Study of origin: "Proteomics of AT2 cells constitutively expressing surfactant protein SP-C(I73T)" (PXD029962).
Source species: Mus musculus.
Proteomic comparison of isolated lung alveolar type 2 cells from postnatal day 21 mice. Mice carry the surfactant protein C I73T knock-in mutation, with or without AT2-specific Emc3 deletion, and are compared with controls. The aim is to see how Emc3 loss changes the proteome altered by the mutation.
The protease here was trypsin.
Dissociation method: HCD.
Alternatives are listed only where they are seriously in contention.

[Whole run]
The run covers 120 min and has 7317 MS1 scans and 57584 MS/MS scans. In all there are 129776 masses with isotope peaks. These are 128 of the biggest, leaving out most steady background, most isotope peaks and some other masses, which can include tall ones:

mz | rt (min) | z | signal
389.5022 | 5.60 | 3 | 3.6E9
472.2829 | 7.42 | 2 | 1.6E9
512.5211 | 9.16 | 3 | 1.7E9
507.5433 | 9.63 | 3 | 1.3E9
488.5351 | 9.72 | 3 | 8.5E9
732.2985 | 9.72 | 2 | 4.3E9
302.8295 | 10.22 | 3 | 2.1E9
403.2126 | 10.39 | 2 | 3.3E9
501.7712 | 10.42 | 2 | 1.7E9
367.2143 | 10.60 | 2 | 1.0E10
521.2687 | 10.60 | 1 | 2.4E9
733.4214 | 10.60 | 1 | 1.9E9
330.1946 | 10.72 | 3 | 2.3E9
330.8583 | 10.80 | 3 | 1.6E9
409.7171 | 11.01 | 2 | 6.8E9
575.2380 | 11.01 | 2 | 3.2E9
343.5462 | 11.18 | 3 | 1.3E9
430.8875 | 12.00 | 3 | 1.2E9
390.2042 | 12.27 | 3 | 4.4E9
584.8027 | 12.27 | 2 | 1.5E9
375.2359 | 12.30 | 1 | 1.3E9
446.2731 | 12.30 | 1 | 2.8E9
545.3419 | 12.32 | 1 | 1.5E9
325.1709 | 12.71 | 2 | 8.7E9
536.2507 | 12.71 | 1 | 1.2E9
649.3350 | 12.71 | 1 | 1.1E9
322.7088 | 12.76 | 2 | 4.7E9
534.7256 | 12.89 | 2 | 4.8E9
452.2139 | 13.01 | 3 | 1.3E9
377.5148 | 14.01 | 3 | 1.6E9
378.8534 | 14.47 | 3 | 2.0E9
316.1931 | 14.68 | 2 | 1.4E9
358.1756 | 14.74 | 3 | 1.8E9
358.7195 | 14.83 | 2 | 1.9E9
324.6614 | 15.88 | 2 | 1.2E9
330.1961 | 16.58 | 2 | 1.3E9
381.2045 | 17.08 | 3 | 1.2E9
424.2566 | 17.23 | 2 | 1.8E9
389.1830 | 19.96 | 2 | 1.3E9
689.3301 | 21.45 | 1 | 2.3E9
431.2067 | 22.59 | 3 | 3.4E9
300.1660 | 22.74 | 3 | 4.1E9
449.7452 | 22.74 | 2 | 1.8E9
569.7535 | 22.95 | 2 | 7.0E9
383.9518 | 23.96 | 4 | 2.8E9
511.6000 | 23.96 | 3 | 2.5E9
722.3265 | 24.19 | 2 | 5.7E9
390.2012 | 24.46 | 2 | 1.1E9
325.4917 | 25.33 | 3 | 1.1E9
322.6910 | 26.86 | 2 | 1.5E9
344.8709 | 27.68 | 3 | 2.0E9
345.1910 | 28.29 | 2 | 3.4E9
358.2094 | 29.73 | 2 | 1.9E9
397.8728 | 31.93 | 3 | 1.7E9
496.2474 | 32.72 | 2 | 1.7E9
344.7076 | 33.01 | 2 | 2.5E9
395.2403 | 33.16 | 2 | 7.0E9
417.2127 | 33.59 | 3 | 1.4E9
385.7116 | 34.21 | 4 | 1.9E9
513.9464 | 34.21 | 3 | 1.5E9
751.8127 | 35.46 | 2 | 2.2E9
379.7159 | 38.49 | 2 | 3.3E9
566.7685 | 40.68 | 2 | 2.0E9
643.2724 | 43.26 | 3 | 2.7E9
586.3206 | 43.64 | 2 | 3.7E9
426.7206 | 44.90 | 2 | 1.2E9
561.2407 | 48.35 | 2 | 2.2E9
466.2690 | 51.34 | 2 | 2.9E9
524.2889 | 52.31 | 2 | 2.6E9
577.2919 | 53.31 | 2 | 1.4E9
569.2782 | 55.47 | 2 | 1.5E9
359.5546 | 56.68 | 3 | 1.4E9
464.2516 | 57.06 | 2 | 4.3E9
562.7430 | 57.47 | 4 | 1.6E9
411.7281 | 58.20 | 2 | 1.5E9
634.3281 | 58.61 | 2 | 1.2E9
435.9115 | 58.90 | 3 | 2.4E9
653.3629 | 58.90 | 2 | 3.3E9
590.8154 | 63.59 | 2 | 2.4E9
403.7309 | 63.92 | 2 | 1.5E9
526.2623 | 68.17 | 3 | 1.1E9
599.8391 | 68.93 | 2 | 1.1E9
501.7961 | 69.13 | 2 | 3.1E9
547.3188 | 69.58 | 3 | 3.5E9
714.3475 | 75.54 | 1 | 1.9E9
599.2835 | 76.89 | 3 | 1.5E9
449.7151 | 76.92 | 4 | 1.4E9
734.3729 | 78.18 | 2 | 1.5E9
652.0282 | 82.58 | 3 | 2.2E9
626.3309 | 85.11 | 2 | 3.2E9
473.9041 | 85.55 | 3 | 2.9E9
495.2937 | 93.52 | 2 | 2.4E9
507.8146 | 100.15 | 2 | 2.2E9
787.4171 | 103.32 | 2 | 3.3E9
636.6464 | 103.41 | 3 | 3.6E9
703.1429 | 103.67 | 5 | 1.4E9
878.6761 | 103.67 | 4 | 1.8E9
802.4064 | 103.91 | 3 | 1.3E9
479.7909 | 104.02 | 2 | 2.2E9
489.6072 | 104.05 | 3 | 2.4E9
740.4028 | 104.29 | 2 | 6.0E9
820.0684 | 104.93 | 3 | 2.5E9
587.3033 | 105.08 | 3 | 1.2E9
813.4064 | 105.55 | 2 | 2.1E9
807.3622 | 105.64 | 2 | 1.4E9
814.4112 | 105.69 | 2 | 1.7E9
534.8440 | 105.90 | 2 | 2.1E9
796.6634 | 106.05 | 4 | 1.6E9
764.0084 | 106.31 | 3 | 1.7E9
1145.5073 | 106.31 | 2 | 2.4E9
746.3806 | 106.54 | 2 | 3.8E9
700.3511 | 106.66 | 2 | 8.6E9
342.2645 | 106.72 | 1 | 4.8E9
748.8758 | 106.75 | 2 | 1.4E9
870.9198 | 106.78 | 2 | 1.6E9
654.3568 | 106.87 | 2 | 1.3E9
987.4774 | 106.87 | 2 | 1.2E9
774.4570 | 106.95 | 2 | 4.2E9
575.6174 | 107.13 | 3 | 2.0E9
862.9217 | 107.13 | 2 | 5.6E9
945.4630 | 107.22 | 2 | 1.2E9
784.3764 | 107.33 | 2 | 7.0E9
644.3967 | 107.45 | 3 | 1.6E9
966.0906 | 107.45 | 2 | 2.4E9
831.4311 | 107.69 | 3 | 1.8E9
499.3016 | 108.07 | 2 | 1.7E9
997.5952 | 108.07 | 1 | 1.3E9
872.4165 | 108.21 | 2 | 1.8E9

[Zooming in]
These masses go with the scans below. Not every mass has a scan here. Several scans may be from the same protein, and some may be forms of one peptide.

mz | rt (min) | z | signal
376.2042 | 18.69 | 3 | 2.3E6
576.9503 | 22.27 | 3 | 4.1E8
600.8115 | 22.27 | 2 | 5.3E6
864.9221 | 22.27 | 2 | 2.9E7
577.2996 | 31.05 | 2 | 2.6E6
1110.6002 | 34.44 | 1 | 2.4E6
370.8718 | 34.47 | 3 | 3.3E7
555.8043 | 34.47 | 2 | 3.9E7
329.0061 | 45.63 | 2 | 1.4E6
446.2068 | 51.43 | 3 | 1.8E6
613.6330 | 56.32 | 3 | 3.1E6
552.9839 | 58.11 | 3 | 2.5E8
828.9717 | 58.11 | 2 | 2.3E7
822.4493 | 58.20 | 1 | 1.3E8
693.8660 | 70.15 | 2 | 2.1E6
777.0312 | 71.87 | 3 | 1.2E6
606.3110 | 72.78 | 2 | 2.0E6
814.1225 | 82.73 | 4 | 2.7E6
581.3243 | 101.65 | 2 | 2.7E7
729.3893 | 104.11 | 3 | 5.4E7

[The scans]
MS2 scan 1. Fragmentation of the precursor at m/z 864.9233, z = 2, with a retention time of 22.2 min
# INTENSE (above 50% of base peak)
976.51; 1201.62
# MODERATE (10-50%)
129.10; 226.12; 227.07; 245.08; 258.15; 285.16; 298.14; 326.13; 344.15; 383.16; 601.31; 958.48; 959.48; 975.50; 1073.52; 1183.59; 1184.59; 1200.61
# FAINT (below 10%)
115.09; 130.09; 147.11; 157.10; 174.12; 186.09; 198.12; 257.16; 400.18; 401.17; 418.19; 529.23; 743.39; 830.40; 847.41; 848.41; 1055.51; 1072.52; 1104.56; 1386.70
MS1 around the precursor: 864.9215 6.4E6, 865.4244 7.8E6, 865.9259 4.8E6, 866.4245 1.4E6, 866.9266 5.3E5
Suggested sequence: EDVGQPQPGRENFQK
Reliability: 90%
Source protein: Transgelin-2 (Tagln2, Q9WVA4)
Annotation:
- y1-18, 129.10
- y1-17, 130.09
- y1, 147.11
- b2-18, 227.07
- b2, 245.08
- y2-18, 257.16
- y2-17, 258.15
- internal VGQ, 285.16
- b3-18, 326.13
- b3, 344.15
- b4-18, 383.16
- internal DVGQ, 400.18
- b4, 401.17
- b5, 529.23
- y8-17, 958.48
- y8-17+i, 959.48
- y8, 975.50
- y10-17, 1183.59
- y10-17+i, 1184.59
- y10, 1200.61

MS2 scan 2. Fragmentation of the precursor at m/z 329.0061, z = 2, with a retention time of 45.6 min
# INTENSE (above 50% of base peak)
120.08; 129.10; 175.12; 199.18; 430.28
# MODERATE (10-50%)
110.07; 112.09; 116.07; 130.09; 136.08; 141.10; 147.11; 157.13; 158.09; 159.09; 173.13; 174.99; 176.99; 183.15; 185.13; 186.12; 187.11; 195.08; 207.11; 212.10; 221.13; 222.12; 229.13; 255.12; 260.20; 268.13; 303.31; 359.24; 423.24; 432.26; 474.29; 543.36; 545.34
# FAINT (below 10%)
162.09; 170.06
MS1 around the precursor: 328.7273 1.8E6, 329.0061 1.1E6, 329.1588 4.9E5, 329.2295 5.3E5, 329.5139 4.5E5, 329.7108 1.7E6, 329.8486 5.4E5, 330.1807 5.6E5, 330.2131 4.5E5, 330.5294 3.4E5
Suggested sequence: unknown

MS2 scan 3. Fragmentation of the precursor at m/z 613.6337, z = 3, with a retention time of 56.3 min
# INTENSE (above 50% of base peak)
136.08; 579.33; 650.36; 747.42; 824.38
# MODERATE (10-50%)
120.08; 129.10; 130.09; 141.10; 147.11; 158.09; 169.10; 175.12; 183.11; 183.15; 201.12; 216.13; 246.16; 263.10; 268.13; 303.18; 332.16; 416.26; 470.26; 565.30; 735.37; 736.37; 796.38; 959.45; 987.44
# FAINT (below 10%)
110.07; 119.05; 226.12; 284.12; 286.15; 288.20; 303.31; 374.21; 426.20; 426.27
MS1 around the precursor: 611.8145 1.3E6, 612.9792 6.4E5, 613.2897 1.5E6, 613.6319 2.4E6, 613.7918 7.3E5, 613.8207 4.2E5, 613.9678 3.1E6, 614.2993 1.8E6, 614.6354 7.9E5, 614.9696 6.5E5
Suggested sequence: [Carbamidomethyl]-LAEMPADSGYPAYLGAR
Reliability: 25%
Source protein: V-type proton ATPase catalytic subunit A (Atp6v1a, P50516), if the peptide is right
Annotation:
- Y immonium, 136.08
- internal PA-28, 141.10
- y1-17, 158.09
- internal PA, 169.10
- y1, 175.12
- y2, 246.16
- internal PAD, 284.12
- y3-17, 286.15
- y3, 303.18
- internal YPA, 332.16
- y7^2, 374.21
- y4, 416.26
- y5, 579.33
- y6, 650.36
- y7, 747.42

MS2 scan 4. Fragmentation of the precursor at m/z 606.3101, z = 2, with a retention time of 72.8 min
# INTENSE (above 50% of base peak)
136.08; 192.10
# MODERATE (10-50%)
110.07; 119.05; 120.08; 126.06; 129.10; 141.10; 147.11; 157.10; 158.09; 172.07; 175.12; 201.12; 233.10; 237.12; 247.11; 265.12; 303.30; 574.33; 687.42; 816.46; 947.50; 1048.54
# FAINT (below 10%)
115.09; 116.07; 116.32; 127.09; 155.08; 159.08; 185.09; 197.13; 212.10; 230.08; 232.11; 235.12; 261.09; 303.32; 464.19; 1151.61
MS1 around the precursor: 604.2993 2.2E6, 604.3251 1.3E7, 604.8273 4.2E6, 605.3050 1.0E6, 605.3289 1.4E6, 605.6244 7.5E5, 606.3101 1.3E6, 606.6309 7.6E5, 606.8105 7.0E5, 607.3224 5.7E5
Suggested sequence: YTMEINTLAR
Reliability: 99%
Source protein: Polyunsaturated fatty acid (12S)/(13S)-lipoxygenase, epidermal-type (Alox12e, P55249)
Annotation:
- Y immonium, 136.08
- y1-17, 158.09
- y1, 175.12
- internal TM, 233.10
- a2, 237.12
- b2-18, 247.11
- internal ME, 261.09
- b2, 265.12
- y5, 574.33
- y6, 687.42
- y7, 816.46
- y8, 947.50
- y9, 1048.54

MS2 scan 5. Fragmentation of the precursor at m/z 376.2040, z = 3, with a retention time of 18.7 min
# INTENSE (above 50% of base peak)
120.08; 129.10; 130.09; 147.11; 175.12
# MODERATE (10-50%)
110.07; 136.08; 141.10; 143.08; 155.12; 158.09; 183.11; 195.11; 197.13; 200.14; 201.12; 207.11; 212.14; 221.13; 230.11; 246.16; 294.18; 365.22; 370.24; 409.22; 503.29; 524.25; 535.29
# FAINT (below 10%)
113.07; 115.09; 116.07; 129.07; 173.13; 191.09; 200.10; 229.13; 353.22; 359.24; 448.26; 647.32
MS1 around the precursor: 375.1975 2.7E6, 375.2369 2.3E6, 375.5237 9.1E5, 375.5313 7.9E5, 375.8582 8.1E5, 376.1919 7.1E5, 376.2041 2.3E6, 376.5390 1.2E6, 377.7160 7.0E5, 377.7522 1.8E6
Suggested sequence: KIQASSM[Oxidation]AFK
Reliability: 90%
Source protein: Transgelin-2 (Tagln2, Q9WVA4)
Annotation:
- F immonium, 120.08
- y1-18, 129.10
- y1-17, 130.09
- y1, 147.11
- y3^2, 183.11
- b4-18^2, 212.14
- y2, 294.18
- b3-17, 353.22
- y3, 365.22
- b3, 370.24
- y4-64, 448.26
- y5-64, 535.29

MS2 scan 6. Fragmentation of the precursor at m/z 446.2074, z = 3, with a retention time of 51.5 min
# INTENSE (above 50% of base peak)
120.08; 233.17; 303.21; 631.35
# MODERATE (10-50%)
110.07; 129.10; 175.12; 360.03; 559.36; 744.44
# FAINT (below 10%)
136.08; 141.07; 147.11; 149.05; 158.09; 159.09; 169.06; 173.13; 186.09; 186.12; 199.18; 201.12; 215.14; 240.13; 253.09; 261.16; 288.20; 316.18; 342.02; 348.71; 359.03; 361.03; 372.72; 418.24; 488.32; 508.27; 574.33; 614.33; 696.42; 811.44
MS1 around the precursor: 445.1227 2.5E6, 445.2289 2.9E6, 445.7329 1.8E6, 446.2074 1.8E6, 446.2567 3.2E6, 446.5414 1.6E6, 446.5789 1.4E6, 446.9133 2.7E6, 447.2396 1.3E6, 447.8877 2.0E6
Suggested sequence: ENAGDRADFWR
Reliability: 60%
Source protein: Tight junction protein 2 (Tjp2, Q9Z0U1), if the peptide is right
Annotation:
- F immonium, 120.08
- y1-17, 158.09
- W immonium, 159.09
- y1, 175.12
- y3, 508.27
Likely also present: ANVELDHATLVR/3 at m/z 446.58, with b2 186.09, y4 488.32, y5 559.36, y6 696.42, y7 811.44

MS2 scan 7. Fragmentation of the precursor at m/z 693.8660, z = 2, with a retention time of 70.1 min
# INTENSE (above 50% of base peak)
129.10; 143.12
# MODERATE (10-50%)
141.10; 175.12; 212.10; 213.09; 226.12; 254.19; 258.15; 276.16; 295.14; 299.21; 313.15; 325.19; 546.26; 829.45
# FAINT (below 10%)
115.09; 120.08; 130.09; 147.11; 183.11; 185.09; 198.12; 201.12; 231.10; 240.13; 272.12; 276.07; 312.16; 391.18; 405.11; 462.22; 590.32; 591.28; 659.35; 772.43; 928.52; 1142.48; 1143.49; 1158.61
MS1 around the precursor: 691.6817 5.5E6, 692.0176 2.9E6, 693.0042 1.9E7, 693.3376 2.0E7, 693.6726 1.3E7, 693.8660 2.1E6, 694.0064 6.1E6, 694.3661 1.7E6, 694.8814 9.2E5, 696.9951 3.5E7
Suggested sequence: EVTEVGLLGAQDR
Reliability: 90%
Source protein: Polyunsaturated fatty acid (12S)/(13S)-lipoxygenase, epidermal-type (Alox12e, P55249)
Annotation:
- y1, 175.12
- a2, 201.12
- b3-18, 312.16
- y5, 546.26
- y6, 659.35
- y7, 772.43
- y8, 829.45
- y9, 928.52
- y11, 1158.61

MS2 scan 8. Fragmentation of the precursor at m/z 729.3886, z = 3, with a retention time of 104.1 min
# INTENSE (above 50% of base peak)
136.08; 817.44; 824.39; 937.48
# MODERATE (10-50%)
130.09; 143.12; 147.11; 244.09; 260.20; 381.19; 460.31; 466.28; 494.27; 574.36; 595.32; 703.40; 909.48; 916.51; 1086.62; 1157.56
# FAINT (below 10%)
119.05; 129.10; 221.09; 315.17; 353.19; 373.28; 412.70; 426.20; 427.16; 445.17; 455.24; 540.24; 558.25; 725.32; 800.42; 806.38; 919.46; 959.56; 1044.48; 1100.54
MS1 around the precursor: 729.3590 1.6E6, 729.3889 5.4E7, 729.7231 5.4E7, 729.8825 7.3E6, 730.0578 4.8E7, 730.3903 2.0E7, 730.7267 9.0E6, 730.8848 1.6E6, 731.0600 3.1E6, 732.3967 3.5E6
Suggested sequence: VGSHITGGDIYGIVNENSLIK
Reliability: 99%
Source protein: V-type proton ATPase catalytic subunit A (Atp6v1a, P50516)
Annotation:
- a2, 129.10
- y1-17, 130.09
- Y immonium, 136.08
- y1, 147.11
- internal YG, 221.09
- internal NE, 244.09
- y2, 260.20
- internal NSL, 315.17
- a4, 353.19
- y3, 373.28
- b4, 381.19
- b9^2, 412.70
- internal NENS, 445.17
- y4, 460.31
- a5, 466.28
- b5, 494.27
- y5, 574.36
- b6, 595.32
- y6, 703.40
- y7-17, 800.42
- b9-18, 806.38
- y7, 817.44
- b9, 824.39
- a10, 909.48
- y8, 916.51
- b10-18, 919.46
- b10, 937.48
- y10, 1086.62
- b11, 1100.54
- b12, 1157.56

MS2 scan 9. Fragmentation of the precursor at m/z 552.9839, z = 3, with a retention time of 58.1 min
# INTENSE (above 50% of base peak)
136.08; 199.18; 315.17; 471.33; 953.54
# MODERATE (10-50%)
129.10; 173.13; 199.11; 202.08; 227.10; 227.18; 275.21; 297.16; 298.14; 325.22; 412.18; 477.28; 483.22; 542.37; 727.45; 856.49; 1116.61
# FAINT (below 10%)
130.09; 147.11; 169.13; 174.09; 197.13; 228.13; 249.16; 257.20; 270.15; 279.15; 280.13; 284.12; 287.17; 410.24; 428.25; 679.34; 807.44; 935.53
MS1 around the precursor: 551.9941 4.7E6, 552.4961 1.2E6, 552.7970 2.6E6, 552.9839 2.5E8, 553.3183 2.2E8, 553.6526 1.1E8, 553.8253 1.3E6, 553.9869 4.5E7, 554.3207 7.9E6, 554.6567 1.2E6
Suggested sequence: LINSLYPEGQAPVKK
Reliability: 99%
Source protein: Transgelin-2 (Tagln2, Q9WVA4)
Annotation:
- y1-18, 129.10
- y1-17, 130.09
- Y immonium, 136.08
- y1, 147.11
- internal PV-28, 169.13
- internal NS-28, 174.09
- internal PV, 197.13
- internal PE-28, 199.11
- a2, 199.18
- internal NS, 202.08
- internal PE, 227.10
- b2, 227.18
- internal IN, 228.13
- y2-18, 257.20
- y2, 275.21
- internal PEG, 284.12
- internal QAP, 297.16
- internal INS, 315.17
- internal PVK, 325.22
- b4-18, 410.24
- internal PEGQ, 412.18
- b4, 428.25
- y4, 471.33
- y9^2, 477.28
- internal PEGQA, 483.22
- y5, 542.37
- y7, 727.45
- y8, 856.49
- y9-18, 935.53
- y9, 953.54
- y10, 1116.61

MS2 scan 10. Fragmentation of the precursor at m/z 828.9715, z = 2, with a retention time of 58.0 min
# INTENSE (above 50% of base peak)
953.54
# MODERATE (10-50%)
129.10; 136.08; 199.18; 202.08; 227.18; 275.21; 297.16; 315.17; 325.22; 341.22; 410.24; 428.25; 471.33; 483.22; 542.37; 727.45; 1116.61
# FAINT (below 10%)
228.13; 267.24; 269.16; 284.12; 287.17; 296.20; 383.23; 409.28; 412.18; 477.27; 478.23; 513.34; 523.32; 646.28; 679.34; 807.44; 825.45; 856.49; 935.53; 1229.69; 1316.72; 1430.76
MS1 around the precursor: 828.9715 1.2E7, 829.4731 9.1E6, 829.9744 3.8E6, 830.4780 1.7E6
The same neutral mass as scan 9, at another charge and at about the same time. The peaks in common include that scan's y2, y4, y5, y7, y8, y9, y9^2 and y10.
Suggested sequence: LINSLYPEGQAPVKK
Reliability: 99%
Source protein: Transgelin-2 (Tagln2, Q9WVA4)
Annotation:
- y1-18, 129.10
- Y immonium, 136.08
- a2, 199.18
- internal NS, 202.08
- b2, 227.18
- internal IN, 228.13
- y2, 275.21
- internal PEG, 284.12
- internal QAP, 297.16
- internal INS, 315.17
- internal PVK, 325.22
- b3, 341.22
- b4-18, 410.24
- internal PEGQ, 412.18
- b4, 428.25
- y4, 471.33
- y9^2, 477.27
- internal NSLY, 478.23
- internal PEGQA, 483.22
- b5-18, 523.32
- y5, 542.37
- y7, 727.45
- y8, 856.49
- y9-18, 935.53
- y9, 953.54
- y10, 1116.61
- y11, 1229.69
- y12, 1316.72
- y13, 1430.76

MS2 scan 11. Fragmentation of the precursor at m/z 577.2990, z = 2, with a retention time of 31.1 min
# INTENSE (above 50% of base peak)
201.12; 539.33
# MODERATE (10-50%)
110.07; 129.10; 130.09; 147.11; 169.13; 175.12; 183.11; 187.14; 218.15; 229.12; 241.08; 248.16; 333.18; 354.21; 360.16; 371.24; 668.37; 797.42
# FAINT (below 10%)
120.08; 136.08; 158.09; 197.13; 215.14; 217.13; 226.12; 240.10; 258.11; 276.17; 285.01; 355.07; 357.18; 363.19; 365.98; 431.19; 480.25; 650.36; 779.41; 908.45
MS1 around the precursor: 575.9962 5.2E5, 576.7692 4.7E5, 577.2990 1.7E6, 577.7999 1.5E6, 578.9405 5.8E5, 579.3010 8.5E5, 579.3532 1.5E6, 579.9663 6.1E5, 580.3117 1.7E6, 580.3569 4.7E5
Suggested sequence: DLQEEPAPVR
Reliability: 99%
Source protein: Leucine-rich PPR motif-containing protein, mitochondrial (Lrpprc, Q6PB66)
Annotation:
- y1-17, 158.09
- internal PV-28, 169.13
- y1, 175.12
- internal PV, 197.13
- a2, 201.12
- b2, 229.12
- internal QE-18, 240.10
- internal QE, 258.11
- y3-17, 354.21
- b3, 357.18
- y3, 371.24
- y5, 539.33
- y6-18, 650.36
- y6, 668.37
- y7-18, 779.41
- y7, 797.42
- y8-17, 908.45

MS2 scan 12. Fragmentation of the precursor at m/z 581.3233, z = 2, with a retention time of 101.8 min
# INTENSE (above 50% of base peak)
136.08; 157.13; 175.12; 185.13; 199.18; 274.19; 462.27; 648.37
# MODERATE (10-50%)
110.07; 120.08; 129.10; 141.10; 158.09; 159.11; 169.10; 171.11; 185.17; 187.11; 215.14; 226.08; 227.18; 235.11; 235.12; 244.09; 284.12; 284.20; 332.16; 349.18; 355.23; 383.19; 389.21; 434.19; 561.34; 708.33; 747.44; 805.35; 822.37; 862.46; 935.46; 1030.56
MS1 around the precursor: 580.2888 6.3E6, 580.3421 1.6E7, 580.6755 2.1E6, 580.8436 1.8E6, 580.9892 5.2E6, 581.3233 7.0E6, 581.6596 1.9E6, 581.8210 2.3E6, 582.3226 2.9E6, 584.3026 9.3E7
Suggested sequence: LLLNGFDDVR
Reliability: 90%
Source protein: Ankyrin repeat and SAM domain-containing protein 1A (Anks1a, P59672)
Annotation:
- F immonium, 120.08
- y1-17, 158.09
- y1, 175.12
- a2, 199.18
- b2, 227.18
- y2, 274.19
- y3, 389.21
- y6, 708.33
- y7-17, 805.35
- y7, 822.37
- y8, 935.46

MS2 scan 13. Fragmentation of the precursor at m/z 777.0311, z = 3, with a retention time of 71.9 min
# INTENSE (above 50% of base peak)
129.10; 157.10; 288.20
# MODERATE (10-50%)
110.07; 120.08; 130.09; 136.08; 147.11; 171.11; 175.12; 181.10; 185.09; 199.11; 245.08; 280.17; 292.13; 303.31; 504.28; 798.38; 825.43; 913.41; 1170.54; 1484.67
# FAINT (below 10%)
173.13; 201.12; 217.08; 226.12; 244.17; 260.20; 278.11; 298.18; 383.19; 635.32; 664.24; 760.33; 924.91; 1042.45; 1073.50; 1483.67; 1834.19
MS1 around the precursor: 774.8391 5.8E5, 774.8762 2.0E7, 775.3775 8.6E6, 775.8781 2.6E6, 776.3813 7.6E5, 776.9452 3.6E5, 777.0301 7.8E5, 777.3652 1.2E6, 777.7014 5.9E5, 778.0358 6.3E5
Suggested sequence: SPPTVYNSPTDKEDYMTDLR
Reliability: 99%
Source protein: Transmembrane protein 209 (Tmem209, Q8BRG8)
Annotation:
- Y immonium, 136.08
- a2, 157.10
- internal PT-28, 171.11
- internal TV-28, 173.13
- y1, 175.12
- internal PT-18, 181.10
- b2, 185.09
- internal PT, 199.11
- internal TV, 201.12
- internal TD, 217.08
- internal ED, 245.08
- internal YN, 278.11
- internal PTV-18, 280.17
- y2, 288.20
- internal PTV, 298.18
- b4, 383.19
- y4, 504.28
- y5, 635.32
- y6, 798.38
- y7, 913.41
- y8, 1042.45
- y9, 1170.54
- y12, 1483.67

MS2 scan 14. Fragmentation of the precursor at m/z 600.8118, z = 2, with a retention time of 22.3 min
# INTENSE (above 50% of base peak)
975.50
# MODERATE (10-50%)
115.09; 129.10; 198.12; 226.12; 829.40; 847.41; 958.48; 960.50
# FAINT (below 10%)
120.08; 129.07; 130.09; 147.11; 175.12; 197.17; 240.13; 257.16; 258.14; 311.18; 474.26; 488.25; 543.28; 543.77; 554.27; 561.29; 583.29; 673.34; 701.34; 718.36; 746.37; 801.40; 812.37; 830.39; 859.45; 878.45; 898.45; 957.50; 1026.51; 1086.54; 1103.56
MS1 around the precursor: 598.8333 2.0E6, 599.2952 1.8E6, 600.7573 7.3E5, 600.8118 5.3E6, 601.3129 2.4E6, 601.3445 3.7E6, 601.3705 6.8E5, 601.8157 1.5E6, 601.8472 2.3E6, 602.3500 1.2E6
Suggested sequence: PQPGRENFQK
Reliability: 90%
Source protein: Transgelin-2 (Tagln2, Q9WVA4)
Annotation:
- F immonium, 120.08
- y1-18, 129.10
- y1-17, 130.09
- y1, 147.11
- a2, 198.12
- b2, 226.12
- y2-18, 257.16
- y2-17, 258.14
- internal PGR, 311.18
- y8^2, 488.25
- y9-18^2, 543.28
- y9-17^2, 543.77
- internal PGREN, 554.27
- internal PGRENF, 701.34
- y7, 878.45
- y8-18, 957.50
- y8-17, 958.48
- y8, 975.50
- y9-17, 1086.54
- y9, 1103.56

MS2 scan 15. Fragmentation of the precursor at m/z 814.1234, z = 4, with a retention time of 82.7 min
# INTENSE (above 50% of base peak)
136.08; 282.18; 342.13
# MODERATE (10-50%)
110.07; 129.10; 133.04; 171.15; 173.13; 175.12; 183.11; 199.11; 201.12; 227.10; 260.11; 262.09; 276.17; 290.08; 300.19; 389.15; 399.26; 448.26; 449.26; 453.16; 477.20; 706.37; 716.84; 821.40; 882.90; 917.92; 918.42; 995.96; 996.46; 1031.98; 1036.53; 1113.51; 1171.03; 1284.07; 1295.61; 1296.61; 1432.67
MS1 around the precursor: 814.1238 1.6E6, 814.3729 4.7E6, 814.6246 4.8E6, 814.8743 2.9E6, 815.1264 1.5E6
Suggested sequence: VTVVC[Carbamidomethyl]EPEDYAGVAAEMHGSDSKDTSLETR
Reliability: 90%
Source protein: Bifunctional purine biosynthesis protein ATIC (Atic, Q9CWJ9)
Annotation:
- H immonium, 110.07
- C(cam) immonium, 133.04
- Y immonium, 136.08
- a2, 173.13
- y1, 175.12
- b2-18, 183.11
- internal EP-28, 199.11
- b2, 201.12
- internal EP, 227.10
- internal VC[Carbamidomethyl], 260.11
- internal C[Carbamidomethyl]E-28, 262.09
- y2, 276.17
- b3-18, 282.18
- internal C[Carbamidomethyl]E, 290.08
- b3, 300.19
- internal PED, 342.13
- internal VC[Carbamidomethyl]E, 389.15
- b4, 399.26
- y6, 706.37
- y13^2, 716.84
- y7, 821.40
- y17^2, 917.92
- y17^2+i, 918.42
- y19^2, 995.96
- y19^2+i, 996.46
- y9, 1036.53
- y12, 1295.61
- y12+i, 1296.61
- y13, 1432.67

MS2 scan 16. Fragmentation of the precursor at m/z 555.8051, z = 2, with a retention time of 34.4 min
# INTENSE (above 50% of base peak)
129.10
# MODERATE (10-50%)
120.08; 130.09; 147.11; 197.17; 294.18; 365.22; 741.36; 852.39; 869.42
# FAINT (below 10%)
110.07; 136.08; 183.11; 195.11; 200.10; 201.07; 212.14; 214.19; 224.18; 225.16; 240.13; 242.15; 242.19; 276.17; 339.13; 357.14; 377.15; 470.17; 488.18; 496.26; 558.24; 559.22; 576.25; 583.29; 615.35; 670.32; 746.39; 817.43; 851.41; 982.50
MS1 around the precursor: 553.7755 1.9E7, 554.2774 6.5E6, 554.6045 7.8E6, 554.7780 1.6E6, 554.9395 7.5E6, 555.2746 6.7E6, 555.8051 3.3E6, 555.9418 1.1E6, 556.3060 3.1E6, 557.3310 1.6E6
Relative to scan 5, this peptide measures about 15.99 Da lighter. Shared peaks include that scan's y1, y2 and y3.
Suggested sequence: KIQASSMAFK
Reliability: 99%
Source protein: Transgelin-2 (Tagln2, Q9WVA4)
Annotation:
- F immonium, 120.08
- y1-18, 129.10
- y1-17, 130.09
- y1, 147.11
- internal QA, 200.10
- a2, 214.19
- b2-18, 224.18
- b2-17, 225.16
- internal IQ, 242.15
- b2, 242.19
- y2-18, 276.17
- y2, 294.18
- y3, 365.22
- internal ASSM, 377.15
- y4, 496.26
- y5, 583.29
- b6, 615.35
- y6, 670.32
- y7, 741.36
- b7, 746.39
- b8, 817.43
- y8-18, 851.41
- y8-17, 852.39
- y8, 869.42
- y9, 982.50

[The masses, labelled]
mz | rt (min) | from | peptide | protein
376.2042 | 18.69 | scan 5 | KIQASSM[Oxidation]AFK | Tagln2
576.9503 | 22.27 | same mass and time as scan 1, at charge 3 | EDVGQPQPGRENFQK | Tagln2
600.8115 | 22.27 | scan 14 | PQPGRENFQK | Tagln2
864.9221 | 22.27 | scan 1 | EDVGQPQPGRENFQK | Tagln2
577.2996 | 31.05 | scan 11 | DLQEEPAPVR | Lrpprc
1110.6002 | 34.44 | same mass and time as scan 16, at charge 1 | KIQASSMAFK | Tagln2
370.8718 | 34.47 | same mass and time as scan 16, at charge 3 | KIQASSMAFK | Tagln2
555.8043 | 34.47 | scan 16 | KIQASSMAFK | Tagln2
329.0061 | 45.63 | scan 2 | unknown | -
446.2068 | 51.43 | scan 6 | ENAGDRADFWR (uncertain) | Tjp2, if the peptide is right
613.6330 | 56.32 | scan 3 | [Carbamidomethyl]-LAEMPADSGYPAYLGAR (only a guess) | Atp6v1a, if the peptide is right
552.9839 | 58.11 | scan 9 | LINSLYPEGQAPVKK | Tagln2
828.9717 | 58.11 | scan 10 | LINSLYPEGQAPVKK | Tagln2
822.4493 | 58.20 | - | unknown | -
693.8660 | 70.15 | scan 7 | EVTEVGLLGAQDR | Alox12e
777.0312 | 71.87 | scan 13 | SPPTVYNSPTDKEDYMTDLR | Tmem209
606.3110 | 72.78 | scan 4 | YTMEINTLAR | Alox12e
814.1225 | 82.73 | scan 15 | VTVVC[Carbamidomethyl]EPEDYAGVAAEMHGSDSKDTSLETR | Atic
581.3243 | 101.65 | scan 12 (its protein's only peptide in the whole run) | LLLNGFDDVR | Anks1a (rests on one peptide)
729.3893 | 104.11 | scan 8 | VGSHITGGDIYGIVNENSLIK | Atp6v1a

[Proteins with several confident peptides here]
- Scans 1, 5, 9, 10, 14 and 16: 4 peptides of Transgelin-2 (Tagln2, Q9WVA4). These scans cover residues 40-54 and 65-88 of its 199 residues.
- Scans 4 and 7: 2 peptides of Polyunsaturated fatty acid (12S)/(13S)-lipoxygenase, epidermal-type (Alox12e, P55249). These scans cover residues 395-404 and 501-513 of its 662 residues.